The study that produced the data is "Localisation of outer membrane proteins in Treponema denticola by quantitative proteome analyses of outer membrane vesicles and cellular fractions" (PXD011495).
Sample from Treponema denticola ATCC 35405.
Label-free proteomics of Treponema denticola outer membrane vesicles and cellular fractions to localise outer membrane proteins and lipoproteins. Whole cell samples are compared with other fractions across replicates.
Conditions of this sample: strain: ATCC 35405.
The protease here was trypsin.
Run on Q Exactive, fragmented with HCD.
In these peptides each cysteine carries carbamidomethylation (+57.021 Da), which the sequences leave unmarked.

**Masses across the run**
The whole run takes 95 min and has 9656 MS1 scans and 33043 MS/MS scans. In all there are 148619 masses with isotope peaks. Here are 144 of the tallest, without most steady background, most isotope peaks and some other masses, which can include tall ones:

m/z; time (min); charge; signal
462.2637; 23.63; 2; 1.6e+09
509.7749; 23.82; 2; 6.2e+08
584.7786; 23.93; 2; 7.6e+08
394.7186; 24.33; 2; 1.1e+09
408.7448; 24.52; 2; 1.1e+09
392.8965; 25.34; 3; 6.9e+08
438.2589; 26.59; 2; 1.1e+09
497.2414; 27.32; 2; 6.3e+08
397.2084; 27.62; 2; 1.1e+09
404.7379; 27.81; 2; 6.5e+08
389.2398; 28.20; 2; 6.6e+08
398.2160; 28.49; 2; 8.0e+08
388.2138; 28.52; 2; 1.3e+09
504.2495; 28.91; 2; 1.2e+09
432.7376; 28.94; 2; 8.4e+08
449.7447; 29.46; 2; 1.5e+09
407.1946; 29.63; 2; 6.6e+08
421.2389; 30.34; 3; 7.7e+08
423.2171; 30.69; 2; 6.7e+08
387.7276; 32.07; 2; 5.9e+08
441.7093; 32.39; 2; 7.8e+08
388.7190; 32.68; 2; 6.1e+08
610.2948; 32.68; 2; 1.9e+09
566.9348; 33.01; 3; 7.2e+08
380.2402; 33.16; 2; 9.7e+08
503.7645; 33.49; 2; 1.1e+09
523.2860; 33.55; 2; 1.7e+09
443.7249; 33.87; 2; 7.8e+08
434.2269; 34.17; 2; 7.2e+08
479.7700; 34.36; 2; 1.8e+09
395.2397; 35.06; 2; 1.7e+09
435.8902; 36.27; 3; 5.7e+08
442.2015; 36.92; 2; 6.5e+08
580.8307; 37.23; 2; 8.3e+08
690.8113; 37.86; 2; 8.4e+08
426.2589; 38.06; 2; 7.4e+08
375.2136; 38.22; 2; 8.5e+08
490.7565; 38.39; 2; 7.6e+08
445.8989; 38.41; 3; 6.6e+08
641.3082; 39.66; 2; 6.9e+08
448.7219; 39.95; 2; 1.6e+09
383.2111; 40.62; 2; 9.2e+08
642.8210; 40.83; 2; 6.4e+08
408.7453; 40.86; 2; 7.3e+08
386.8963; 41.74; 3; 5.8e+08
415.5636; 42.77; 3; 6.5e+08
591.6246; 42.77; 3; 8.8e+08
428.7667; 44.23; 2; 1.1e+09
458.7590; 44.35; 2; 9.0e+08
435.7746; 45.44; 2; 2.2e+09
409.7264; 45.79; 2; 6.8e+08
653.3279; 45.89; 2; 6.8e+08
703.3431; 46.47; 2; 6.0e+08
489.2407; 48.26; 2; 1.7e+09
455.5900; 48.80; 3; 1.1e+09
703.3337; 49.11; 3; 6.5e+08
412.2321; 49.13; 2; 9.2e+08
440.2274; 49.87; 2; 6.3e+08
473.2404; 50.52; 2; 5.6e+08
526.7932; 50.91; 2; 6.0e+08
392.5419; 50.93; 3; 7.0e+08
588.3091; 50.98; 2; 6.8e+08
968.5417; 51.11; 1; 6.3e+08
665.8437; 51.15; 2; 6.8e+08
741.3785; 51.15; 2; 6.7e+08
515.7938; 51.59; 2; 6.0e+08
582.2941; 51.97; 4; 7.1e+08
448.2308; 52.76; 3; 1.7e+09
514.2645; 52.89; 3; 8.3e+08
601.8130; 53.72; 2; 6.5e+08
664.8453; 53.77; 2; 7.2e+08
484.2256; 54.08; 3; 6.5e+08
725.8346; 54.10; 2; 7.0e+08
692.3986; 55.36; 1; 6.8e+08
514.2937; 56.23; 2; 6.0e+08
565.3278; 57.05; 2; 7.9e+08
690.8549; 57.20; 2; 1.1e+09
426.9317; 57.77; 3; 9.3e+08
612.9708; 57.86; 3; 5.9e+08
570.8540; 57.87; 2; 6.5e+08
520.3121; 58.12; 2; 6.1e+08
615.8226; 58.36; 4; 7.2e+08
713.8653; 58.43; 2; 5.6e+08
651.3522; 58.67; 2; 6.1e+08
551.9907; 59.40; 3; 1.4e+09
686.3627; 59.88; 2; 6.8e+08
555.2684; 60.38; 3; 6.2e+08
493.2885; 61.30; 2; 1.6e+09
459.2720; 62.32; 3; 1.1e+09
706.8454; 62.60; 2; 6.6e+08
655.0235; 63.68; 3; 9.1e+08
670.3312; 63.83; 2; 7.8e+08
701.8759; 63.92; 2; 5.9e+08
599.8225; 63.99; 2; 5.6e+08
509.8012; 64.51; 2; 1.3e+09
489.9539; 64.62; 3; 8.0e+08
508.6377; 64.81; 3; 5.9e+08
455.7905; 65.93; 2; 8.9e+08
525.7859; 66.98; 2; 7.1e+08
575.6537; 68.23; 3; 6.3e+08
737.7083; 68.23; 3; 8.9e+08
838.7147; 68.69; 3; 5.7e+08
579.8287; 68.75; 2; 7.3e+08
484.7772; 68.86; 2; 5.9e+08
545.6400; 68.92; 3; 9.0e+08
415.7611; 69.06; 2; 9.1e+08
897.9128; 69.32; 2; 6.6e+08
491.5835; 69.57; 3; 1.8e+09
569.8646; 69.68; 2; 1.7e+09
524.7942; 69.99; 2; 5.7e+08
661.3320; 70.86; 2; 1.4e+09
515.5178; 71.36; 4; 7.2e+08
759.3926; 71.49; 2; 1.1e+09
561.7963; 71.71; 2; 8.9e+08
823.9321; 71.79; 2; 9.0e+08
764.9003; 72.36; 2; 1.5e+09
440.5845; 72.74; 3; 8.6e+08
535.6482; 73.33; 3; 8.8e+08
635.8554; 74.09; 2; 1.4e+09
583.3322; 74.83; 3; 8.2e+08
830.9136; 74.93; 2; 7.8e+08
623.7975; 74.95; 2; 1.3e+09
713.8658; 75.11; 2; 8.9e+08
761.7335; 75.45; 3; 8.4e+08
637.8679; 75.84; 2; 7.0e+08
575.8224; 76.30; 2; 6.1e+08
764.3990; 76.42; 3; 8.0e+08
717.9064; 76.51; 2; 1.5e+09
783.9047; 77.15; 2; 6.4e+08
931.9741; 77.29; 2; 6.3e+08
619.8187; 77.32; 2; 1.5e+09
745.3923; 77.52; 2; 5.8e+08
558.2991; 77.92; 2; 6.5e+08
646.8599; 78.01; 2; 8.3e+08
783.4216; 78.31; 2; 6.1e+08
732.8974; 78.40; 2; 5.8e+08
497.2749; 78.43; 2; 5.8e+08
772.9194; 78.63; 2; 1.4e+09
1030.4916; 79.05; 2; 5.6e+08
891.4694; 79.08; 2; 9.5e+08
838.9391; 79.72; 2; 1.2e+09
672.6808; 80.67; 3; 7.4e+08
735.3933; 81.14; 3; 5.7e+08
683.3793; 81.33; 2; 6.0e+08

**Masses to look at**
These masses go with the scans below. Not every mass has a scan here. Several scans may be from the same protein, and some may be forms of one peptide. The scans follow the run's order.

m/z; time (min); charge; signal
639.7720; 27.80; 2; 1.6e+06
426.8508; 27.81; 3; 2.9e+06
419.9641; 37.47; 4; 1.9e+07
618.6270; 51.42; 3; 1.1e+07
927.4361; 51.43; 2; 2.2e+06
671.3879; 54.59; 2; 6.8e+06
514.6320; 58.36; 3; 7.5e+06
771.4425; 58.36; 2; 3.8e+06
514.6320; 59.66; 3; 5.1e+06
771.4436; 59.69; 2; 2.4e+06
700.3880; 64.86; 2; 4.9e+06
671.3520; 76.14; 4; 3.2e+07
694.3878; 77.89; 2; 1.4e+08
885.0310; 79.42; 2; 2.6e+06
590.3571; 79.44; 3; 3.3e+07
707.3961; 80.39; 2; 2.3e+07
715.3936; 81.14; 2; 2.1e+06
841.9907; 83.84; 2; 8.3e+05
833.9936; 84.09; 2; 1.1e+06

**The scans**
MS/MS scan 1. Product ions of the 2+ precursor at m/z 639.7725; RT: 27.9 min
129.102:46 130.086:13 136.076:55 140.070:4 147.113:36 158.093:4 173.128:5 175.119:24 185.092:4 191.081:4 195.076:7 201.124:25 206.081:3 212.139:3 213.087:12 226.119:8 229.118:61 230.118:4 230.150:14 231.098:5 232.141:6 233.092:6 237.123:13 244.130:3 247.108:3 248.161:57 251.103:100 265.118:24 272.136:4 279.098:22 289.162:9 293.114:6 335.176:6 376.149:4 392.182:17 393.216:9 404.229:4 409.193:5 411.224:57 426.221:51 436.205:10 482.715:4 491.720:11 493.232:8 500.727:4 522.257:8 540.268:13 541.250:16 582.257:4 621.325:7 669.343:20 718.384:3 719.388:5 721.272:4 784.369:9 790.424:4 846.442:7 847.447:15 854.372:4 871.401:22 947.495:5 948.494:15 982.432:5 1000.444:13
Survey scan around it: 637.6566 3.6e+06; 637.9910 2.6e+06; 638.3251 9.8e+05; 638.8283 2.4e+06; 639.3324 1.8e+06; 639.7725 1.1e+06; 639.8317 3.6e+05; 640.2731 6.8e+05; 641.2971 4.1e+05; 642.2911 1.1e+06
Possible identities:
1. DYESDKDHNR, firm
Identified fragments: 136.076: imm Y, 158.093: y(1)-NH3, 175.119: y(1), 244.130: internal DK, 251.103: a(2), 265.118: internal YE-CO, 272.136: y(2)-NH3, 279.098: b(2), 289.162: y(2), 293.114: internal YE, 335.176: y(5)++, 409.193: y(3)-NH3, 426.221: y(3), 436.205: y(7)++, 491.720: y(8)-H2O++, 500.727: y(8)++, 541.250: y(4), 582.257: y(9)++, 669.343: y(5), 721.272: b(6)-NH3, 784.369: y(6), 854.372: y(7)-NH3, 871.401: y(7), 982.432: y(8)-H2O, 1000.444: y(8)

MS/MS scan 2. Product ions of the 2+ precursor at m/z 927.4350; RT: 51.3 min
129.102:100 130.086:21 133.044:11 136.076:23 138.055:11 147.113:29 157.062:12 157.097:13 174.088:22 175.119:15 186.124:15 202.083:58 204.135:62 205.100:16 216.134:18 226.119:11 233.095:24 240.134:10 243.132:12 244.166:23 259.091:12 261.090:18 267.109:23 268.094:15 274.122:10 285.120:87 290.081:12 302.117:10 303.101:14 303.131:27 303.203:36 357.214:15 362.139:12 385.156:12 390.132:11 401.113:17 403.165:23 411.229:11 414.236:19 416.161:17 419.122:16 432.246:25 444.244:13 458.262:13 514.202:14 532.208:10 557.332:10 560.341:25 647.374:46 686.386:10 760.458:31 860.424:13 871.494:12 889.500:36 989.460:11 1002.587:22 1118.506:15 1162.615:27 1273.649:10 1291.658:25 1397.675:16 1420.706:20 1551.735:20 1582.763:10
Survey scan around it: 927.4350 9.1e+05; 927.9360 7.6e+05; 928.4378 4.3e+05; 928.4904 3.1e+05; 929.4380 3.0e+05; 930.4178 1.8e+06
Possible identities:
1. NSTMEECIELSKEVGK, firm
Identified fragments: 129.102: y(1)-H2O, 130.086: y(1)-NH3, 133.044: imm C(cam), 147.113: y(1), 157.097: internal VG, 174.088: a(2), 186.124: y(2)-H2O, 202.083: b(2), 204.135: y(2), 205.100: internal TM-CO, 216.134: internal SK, 233.095: internal TM, 243.132: internal IE, 259.091: internal EE, 261.090: internal ME, 274.122: internal CI, 285.120: b(3)-H2O, 290.081: internal EC, 303.131: b(3), 303.203: y(3), 357.214: internal KEV, 362.139: internal TME, 385.156: internal ECI-H2O, 390.132: internal MEE, 401.113: internal EEC-H2O, 403.165: internal ECI, 414.236: y(4)-H2O, 416.161: b(4)-H2O, 419.122: internal EEC, 432.246: y(4), 444.244: internal SKEV, 458.262: internal ELSK, 532.208: internal EECI, 560.341: y(5), 647.374: y(6), 760.458: y(7), 871.494: y(8)-H2O, 889.500: y(8), 1002.587: y(9), 1162.615: y(10), 1273.649: y(11)-H2O, 1291.658: y(11), 1420.706: y(12), 1551.735: y(13)

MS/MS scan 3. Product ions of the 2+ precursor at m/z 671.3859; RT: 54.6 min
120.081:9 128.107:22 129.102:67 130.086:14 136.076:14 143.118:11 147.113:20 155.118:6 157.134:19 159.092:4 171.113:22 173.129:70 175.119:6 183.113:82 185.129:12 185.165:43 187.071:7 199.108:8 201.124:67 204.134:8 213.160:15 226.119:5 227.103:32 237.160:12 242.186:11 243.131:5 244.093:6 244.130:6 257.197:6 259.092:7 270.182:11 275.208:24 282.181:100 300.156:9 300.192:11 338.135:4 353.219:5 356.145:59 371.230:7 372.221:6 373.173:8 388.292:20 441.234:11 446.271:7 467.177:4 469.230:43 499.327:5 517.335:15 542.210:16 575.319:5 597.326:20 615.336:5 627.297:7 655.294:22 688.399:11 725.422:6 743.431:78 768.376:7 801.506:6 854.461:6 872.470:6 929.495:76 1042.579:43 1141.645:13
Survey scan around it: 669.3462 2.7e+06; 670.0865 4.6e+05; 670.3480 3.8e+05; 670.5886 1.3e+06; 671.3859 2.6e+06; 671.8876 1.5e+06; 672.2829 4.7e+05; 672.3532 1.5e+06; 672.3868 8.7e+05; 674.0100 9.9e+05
Possible identities:
1. VTVIGEPEELKK, firm
Identified fragments: 129.102: y(1)-H2O, 130.086: y(1)-NH3, 143.118: internal IG-CO, 147.113: y(1), 171.113: internal IG, 173.129: a(2), 183.113: b(2)-H2O, 185.165: internal VI-CO, 187.071: internal GE, 199.108: internal EP-CO, 201.124: b(2), 213.160: internal VI, 227.103: internal EP, 242.186: internal LK, 257.197: y(2)-H2O, 259.092: internal EE, 270.182: internal VIG, 275.208: y(2), 282.181: b(3)-H2O, 300.156: internal IGE, 300.192: b(3), 338.135: internal EPE-H2O, 353.219: internal ELK-H2O, 356.145: internal EPE, 371.230: internal ELK, 372.221: y(6)++, 388.292: y(3), 469.230: internal PEEL, 499.327: y(4)-H2O, 517.335: y(4), 597.326: internal PEELK, 725.422: y(6)-H2O, 743.431: y(6), 854.461: y(7)-H2O, 872.470: y(7), 929.495: y(8), 1042.579: y(9), 1141.645: y(10)

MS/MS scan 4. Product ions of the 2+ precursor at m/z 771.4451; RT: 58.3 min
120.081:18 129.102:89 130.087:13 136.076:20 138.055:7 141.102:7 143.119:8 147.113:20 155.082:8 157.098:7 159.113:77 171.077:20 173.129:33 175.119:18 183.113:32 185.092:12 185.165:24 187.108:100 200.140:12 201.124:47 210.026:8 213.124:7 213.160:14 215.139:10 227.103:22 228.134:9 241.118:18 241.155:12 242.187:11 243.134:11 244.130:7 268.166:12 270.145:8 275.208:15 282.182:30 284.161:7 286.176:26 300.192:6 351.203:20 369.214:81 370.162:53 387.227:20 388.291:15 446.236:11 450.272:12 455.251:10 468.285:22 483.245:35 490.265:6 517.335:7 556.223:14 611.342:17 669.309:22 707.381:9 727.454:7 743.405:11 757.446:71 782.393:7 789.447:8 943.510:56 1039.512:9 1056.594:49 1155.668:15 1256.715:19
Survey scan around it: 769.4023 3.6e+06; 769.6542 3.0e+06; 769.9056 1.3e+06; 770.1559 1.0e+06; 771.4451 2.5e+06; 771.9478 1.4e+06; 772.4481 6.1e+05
Against scan 3, the neutral mass is about 200.12 Da heavier. The peaks in common include that scan's y(1), y(2), y(3) and y(4).
Possible identities:
1. SVVTVIGEPE[Methyl]ELKK, good
Identified fragments: 129.102: y(1)-H2O, 130.087: y(1)-NH3, 147.113: y(1), 159.113: a(2), 173.129: internal VT-CO, 183.113: internal VT-H2O, 185.165: internal VI-CO, 187.108: b(2), 201.124: internal VT, 213.124: internal PE[Methyl]-CO, 213.160: internal VI, 215.139: internal EL-CO, 227.103: internal EP, 241.118: internal PE[Methyl], 242.187: internal LK, 243.134: internal EL, 268.166: b(3)-H2O, 275.208: y(2), 282.182: internal VVT-H2O, 286.176: b(3), 300.192: internal VVT, 369.214: b(4)-H2O, 370.162: internal EPE[Methyl], 387.227: b(4), 388.291: y(3), 468.285: b(5)-H2O, 483.245: internal PE[Methyl]EL, 517.335: y(4), 611.342: internal PE[Methyl]ELK, 757.446: y(6), 943.510: y(8), 1056.594: y(9), 1155.668: y(10), 1256.715: y(11)

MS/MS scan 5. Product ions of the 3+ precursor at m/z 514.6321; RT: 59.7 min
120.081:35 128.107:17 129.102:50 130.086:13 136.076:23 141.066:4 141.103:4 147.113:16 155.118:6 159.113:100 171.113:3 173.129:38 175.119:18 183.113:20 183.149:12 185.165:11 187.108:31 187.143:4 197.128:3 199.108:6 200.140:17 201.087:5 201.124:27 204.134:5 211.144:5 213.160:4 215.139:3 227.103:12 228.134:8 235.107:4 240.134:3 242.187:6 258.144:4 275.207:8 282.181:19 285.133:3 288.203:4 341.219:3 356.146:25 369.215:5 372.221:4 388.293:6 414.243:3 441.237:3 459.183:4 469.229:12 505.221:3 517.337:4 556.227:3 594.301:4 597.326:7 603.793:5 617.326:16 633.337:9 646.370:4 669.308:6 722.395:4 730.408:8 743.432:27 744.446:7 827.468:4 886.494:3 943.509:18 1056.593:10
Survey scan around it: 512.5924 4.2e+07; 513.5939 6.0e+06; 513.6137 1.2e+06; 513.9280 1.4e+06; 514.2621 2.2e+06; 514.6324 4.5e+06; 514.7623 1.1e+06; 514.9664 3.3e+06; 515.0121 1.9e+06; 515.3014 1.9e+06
Same neutral mass as scan 4, in a different charge state. A modification may sit on another residue here, which would move the fragments between the two sites. Shared peaks include scan 4's b(2), y(1), y(2), y(3), y(4), y(8) and y(9).
Possible identities:
1. SVVTVIGE[Methyl]PEELKK, good
Identified fragments: 129.102: y(1)-H2O, 130.086: y(1)-NH3, 147.113: y(1), 159.113: a(2), 187.108: b(2), 275.207: y(2), 356.146: internal PEE, 369.215: b(4)-H2O, 372.221: y(6)++, 388.293: y(3), 469.229: internal PEEL, 517.337: y(4), 597.326: internal PEELK, 646.370: y(5), 743.432: y(6), 886.494: y(7), 943.509: y(8), 1056.593: y(9)

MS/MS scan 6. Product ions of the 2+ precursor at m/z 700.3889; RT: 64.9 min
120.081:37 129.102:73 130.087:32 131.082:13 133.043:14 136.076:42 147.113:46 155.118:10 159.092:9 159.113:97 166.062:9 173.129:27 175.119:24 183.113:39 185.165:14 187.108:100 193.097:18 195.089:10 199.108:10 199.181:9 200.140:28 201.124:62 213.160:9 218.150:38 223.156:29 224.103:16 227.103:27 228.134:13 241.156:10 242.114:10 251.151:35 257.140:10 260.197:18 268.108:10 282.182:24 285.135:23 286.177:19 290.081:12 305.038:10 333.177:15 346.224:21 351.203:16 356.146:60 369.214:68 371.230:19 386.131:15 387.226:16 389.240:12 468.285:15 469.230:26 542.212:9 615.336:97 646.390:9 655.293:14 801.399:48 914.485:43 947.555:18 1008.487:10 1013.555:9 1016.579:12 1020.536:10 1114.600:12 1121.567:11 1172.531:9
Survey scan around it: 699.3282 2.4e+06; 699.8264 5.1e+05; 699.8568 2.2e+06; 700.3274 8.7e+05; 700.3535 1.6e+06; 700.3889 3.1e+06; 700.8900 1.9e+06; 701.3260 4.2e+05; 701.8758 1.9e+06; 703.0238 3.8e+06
Against scan 5, the neutral mass is about 142.11 Da lighter. Recurring here: scan 5's b(2) and y(1). Moved by the same mass: scan 5's y(8) to 801.399 (y(7) here), y(9) to 914.485 (y(8) here).
Possible identities:
1. SVVTVIGEPEELK, firm
Identified fragments: 129.102: y(1)-H2O, 130.087: y(1)-NH3, 147.113: y(1), 159.113: a(2), 173.129: internal VT-CO, 183.113: internal VT-H2O, 185.165: internal VI-CO, 187.108: b(2), 199.108: internal EP-CO, 201.124: internal VT, 213.160: internal VI, 227.103: internal EP, 260.197: y(2), 286.177: b(3), 356.146: internal EPE, 369.214: b(4)-H2O, 371.230: y(3)-H2O, 387.226: b(4), 389.240: y(3), 468.285: b(5)-H2O, 469.230: internal PEEL, 615.336: y(5), 801.399: y(7), 914.485: y(8), 1013.555: y(9), 1114.600: y(10)

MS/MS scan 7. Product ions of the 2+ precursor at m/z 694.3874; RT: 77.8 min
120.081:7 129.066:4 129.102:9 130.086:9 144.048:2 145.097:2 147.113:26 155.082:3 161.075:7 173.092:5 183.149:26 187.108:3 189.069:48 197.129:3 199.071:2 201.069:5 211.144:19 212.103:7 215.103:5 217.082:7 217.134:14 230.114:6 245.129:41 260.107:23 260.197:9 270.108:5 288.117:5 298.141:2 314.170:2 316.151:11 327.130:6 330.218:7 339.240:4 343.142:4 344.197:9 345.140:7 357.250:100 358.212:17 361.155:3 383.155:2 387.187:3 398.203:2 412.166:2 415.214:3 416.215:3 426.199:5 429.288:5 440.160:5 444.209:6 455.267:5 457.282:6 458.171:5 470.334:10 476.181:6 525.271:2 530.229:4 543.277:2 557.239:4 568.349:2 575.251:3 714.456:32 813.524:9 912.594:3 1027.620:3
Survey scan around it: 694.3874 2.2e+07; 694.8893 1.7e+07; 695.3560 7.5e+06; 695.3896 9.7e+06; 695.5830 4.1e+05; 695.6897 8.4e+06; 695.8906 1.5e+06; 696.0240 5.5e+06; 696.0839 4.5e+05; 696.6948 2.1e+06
Possible identities:
1. MGATDVVPFIPIK, firm
Identified fragments: 120.081: imm F, 129.066: internal GA, 129.102: y(1)-H2O, 130.086: y(1)-NH3, 145.097: internal AT-CO, 147.113: y(1), 155.082: internal AT-H2O, 161.075: a(2), 173.092: internal AT, 183.149: internal IP-CO, 187.108: internal DV-CO, 189.069: b(2), 197.129: internal VP, 199.071: internal TD-H2O, 211.144: internal IP, 212.103: internal GAT-H2O, 215.103: internal DV, 217.082: internal TD, 217.134: internal PF-CO, 230.114: internal GAT, 245.129: internal PF, 260.107: b(3), 260.197: y(2), 270.108: internal ATD-H2O, 288.117: internal ATD, 298.141: internal TDV-H2O, 314.170: internal DVV, 316.151: internal TDV, 339.240: y(3)-H2O, 343.142: b(4)-H2O, 344.197: internal VPF, 345.140: internal GATD, 357.250: y(3), 358.212: internal PFI, 361.155: b(4), 387.187: internal ATDV, 455.267: internal PFIP, 457.282: internal VPFI, 458.171: b(5)-H2O, 470.334: y(4), 476.181: b(5), 557.239: b(6)-H2O, 568.349: internal PFIPI, 575.251: b(6), 714.456: y(6), 813.524: y(7), 912.594: y(8), 1027.620: y(9)

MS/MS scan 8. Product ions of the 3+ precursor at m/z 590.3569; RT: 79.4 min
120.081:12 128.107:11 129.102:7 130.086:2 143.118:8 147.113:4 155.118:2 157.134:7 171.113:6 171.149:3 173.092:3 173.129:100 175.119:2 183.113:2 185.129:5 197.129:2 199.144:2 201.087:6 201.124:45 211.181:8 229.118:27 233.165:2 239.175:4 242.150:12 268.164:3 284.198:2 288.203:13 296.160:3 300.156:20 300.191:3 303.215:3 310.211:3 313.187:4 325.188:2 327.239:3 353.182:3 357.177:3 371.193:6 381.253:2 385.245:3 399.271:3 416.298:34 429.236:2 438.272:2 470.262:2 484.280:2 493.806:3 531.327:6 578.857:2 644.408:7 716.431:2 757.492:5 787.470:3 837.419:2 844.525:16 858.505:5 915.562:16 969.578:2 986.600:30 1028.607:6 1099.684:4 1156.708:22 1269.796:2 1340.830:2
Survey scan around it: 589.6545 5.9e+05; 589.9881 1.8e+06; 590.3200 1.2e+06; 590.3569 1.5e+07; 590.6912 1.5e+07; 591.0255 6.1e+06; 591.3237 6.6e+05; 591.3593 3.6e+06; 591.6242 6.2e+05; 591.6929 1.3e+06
Possible identities:
1. TVVEAIGIAASLIDLRK, firm
Identified fragments: 129.102: y(1)-H2O, 130.086: y(1)-NH3, 143.118: internal IG-CO, 147.113: y(1), 157.134: internal AI-CO, 171.113: internal IG, 171.149: internal VV-CO, 173.092: internal EA-CO, 173.129: a(2), 183.113: b(2)-H2O, 185.129: internal AI, 199.144: internal VV, 201.087: internal EA, 201.124: b(2), 229.118: internal VE, 242.150: internal AIG, 284.198: internal IGI, 300.156: internal VEA, 300.191: b(3), 303.215: y(2), 313.187: internal GIAA, 371.193: internal EAIG, 385.245: internal ASLI, 399.271: y(3)-NH3, 416.298: y(3), 429.236: b(4), 493.806: y(9)++, 531.327: y(4), 578.857: y(11)++, 644.408: y(5), 757.492: y(6), 844.525: y(7), 915.562: y(8), 969.578: y(9)-NH3, 986.600: y(9), 1099.684: y(10), 1156.708: y(11), 1269.796: y(12), 1340.830: y(13)

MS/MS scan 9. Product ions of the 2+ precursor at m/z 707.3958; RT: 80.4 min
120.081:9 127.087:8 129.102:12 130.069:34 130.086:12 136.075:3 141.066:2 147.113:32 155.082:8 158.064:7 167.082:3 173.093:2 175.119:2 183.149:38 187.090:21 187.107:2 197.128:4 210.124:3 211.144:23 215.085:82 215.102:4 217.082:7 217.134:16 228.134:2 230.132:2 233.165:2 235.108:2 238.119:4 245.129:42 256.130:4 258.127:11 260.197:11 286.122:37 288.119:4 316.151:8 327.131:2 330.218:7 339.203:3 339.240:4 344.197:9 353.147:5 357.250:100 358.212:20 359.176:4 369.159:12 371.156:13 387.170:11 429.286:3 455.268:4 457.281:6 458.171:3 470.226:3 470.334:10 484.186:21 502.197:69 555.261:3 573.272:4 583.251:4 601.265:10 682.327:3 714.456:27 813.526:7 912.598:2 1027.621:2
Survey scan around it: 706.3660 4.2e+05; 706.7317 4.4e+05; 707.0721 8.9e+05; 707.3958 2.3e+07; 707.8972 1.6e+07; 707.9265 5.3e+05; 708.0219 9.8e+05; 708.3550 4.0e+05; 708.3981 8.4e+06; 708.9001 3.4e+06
Relative to scan 7, this peptide measures about 26.02 Da heavier. Shared peaks include that scan's y(1), y(2), y(3), y(4), y(6), y(7), y(8) and y(9). Moved by the same mass: scan 7's b(2) to 215.085, b(3) to 286.122, b(4) to 387.170, b(5) to 502.197, b(6) to 601.265.
Possible identities:
1. [Delta:H(2)C(2)]-MGATDVVPFIPIK, good
Identified fragments: 120.081: imm F, 129.102: y(1)-H2O, 130.069: a(1), 130.086: y(1)-NH3, 147.113: y(1), 155.082: internal AT-H2O, 158.064: b(1), 173.093: internal AT, 183.149: internal IP-CO, 187.090: a(2), 187.107: internal DV-CO, 197.128: internal VP, 211.144: internal IP, 215.085: b(2), 215.102: internal DV, 217.082: internal TD, 217.134: internal PF-CO, 245.129: internal PF, 258.127: a(3), 260.197: y(2), 286.122: b(3), 288.119: internal ATD, 316.151: internal TDV, 339.240: y(3)-H2O, 344.197: internal VPF, 357.250: y(3), 358.212: internal PFI, 359.176: a(4), 369.159: b(4)-H2O, 387.170: b(4), 455.268: internal PFIP, 457.281: internal VPFI, 470.334: y(4), 484.186: b(5)-H2O, 502.197: b(5), 573.272: a(6), 583.251: b(6)-H2O, 601.265: b(6), 682.327: b(7)-H2O, 714.456: y(6), 813.526: y(7), 912.598: y(8), 1027.621: y(9)

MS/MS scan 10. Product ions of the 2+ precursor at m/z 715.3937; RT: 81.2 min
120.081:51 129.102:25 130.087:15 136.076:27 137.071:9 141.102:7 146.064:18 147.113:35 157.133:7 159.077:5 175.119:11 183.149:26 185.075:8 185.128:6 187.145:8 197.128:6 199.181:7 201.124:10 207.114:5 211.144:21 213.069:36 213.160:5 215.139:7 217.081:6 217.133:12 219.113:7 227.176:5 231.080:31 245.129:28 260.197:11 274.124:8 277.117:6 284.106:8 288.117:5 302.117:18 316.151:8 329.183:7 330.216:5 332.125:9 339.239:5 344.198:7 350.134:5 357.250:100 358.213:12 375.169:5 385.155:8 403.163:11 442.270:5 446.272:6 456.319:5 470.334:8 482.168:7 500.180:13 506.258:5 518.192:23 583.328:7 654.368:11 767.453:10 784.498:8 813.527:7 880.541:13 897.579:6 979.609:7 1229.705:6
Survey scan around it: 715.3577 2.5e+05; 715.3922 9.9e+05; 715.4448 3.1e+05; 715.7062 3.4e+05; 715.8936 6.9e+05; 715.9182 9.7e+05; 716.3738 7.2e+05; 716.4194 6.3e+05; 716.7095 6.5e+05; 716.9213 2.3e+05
Relative to scan 9, the neutral mass is about 16.00 Da heavier. The peaks in common include that scan's y(1), y(2), y(3), y(4) and y(7). Moved by the same mass: scan 9's b(2) to 231.080, b(3) to 302.117, b(4) to 403.163, b(5) to 518.192.
Possible identities:
1. [Delta:H(2)C(2)]-M[Oxidation]GATDVVPFIPIK, good
Identified fragments: 120.081: imm F, 129.102: y(1)-H2O, 130.087: y(1)-NH3, 146.064: a(1), 147.113: y(1), 183.149: internal IP-CO, 197.128: internal VP, 211.144: internal IP, 213.069: b(2)-H2O, 217.081: internal TD, 217.133: internal PF-CO, 231.080: b(2), 245.129: internal PF, 260.197: y(2), 274.124: a(3), 284.106: b(3)-H2O, 288.117: internal ATD, 302.117: b(3), 316.151: internal TDV, 339.239: y(3)-H2O, 344.198: internal VPF, 357.250: y(3), 358.213: internal PFI, 375.169: a(4), 385.155: b(4)-H2O, 403.163: b(4), 470.334: y(4), 500.180: b(5)-H2O, 518.192: b(5), 813.527: y(7)

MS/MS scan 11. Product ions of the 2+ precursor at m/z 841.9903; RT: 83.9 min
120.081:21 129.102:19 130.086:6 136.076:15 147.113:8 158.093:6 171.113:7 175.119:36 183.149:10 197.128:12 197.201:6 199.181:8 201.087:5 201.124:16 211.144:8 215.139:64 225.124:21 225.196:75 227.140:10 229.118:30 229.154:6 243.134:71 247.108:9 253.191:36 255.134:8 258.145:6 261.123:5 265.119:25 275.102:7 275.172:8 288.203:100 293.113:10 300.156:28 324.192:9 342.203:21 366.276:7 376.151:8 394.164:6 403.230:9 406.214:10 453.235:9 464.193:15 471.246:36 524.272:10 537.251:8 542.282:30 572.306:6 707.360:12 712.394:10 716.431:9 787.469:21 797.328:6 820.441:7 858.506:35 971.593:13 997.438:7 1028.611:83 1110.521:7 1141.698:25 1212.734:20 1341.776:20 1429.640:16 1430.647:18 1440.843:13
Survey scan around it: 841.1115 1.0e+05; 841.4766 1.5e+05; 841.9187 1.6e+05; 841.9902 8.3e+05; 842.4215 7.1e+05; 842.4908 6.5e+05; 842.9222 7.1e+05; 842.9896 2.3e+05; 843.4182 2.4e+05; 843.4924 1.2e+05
Possible identities:
1. [Acetyl]-TVVEAIGIAASLIDLR, fair
Identified fragments: 158.093: y(1)-NH3, 171.113: internal IG, 175.119: y(1), 201.087: internal EA, 201.124: internal SL, 215.139: a(2), 225.124: b(2)-H2O, 229.118: internal VE, 243.134: b(2), 288.203: y(2), 300.156: internal VEA, 324.192: b(3)-H2O, 342.203: b(3), 403.230: y(3), 453.235: b(4)-H2O, 471.246: b(4), 524.272: b(5)-H2O, 542.282: b(5), 712.394: b(7), 716.431: y(6), 787.469: y(7), 858.506: y(8), 971.593: y(9), 1028.611: y(10), 1141.698: y(11), 1212.734: y(12), 1341.776: y(13), 1440.843: y(14)

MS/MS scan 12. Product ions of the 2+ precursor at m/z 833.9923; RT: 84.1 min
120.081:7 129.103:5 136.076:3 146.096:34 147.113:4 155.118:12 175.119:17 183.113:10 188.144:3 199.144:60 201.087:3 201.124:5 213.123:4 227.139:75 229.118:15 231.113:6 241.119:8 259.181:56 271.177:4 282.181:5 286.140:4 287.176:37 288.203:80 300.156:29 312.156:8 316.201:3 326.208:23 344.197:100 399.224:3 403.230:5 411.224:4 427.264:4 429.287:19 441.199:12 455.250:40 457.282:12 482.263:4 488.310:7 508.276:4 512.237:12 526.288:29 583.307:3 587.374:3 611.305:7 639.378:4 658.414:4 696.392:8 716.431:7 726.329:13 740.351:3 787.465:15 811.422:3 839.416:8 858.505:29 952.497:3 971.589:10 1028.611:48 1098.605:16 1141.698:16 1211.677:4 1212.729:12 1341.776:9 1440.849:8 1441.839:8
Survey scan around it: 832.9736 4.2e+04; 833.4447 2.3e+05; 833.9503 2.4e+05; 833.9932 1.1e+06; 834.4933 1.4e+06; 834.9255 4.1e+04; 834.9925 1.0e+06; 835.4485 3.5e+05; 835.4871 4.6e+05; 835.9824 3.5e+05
Possible identities:
1. [Delta:H(2)C(2)]-TVVEAIGIAASLIDLR, good
Identified fragments: 175.119: y(1), 183.113: internal SL-H2O, 199.144: a(2), 201.087: internal EA, 201.124: internal SL, 227.139: b(2), 229.118: internal VE, 271.177: y(2)-NH3, 288.203: y(2), 300.156: internal VEA, 326.208: b(3), 399.224: internal VVEA, 403.230: y(3), 455.250: b(4), 508.276: b(5)-H2O, 526.288: b(5), 639.378: b(6), 696.392: b(7), 716.431: y(6), 787.465: y(7), 858.505: y(8), 971.589: y(9), 1028.611: y(10), 1141.698: y(11), 1212.729: y(12), 1341.776: y(13), 1440.849: y(14)

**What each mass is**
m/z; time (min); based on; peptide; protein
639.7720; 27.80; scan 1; DYESDKDHNR; glutamate formimidoyltransferase (Q73QZ7)
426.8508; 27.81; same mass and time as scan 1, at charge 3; DYESDKDHNR; glutamate formimidoyltransferase (Q73QZ7)
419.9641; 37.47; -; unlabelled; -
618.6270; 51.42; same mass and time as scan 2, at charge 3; NSTMEECIELSKEVGK; glutamate formimidoyltransferase (Q73QZ7)
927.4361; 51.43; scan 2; NSTMEECIELSKEVGK; glutamate formimidoyltransferase (Q73QZ7)
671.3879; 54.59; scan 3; VTVIGEPEELKK; glutamate formimidoyltransferase (Q73QZ7)
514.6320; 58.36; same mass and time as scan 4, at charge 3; SVVTVIGEPE[Methyl]ELKK; glutamate formimidoyltransferase (Q73QZ7)
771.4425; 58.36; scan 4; SVVTVIGEPE[Methyl]ELKK; glutamate formimidoyltransferase (Q73QZ7)
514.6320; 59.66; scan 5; SVVTVIGE[Methyl]PEELKK; glutamate formimidoyltransferase (Q73QZ7)
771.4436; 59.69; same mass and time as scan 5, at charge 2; SVVTVIGE[Methyl]PEELKK; glutamate formimidoyltransferase (Q73QZ7)
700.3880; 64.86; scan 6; SVVTVIGEPEELK; glutamate formimidoyltransferase (Q73QZ7)
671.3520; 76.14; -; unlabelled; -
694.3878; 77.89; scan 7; MGATDVVPFIPIK; glutamate formimidoyltransferase (Q73QZ7)
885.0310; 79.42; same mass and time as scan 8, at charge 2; TVVEAIGIAASLIDLRK; glutamate formimidoyltransferase (Q73QZ7)
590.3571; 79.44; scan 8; TVVEAIGIAASLIDLRK; glutamate formimidoyltransferase (Q73QZ7)
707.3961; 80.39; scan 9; [Delta:H(2)C(2)]-MGATDVVPFIPIK; glutamate formimidoyltransferase (Q73QZ7)
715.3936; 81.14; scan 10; [Delta:H(2)C(2)]-M[Oxidation]GATDVVPFIPIK; glutamate formimidoyltransferase (Q73QZ7)
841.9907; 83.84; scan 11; [Acetyl]-TVVEAIGIAASLIDLR (uncertain); glutamate formimidoyltransferase (Q73QZ7), if the peptide is right
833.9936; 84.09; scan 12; [Delta:H(2)C(2)]-TVVEAIGIAASLIDLR; glutamate formimidoyltransferase (Q73QZ7)

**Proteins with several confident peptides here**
- Scans 1, 2, 3, 4, 5, 6, 7, 8, 9, 10 and 12: 8 peptides of glutamate formimidoyltransferase (TDE_0296, Q73QZ7). These scans cover residues 38-78 and 86-114 of its 299 residues. Scan 11 may belong here too.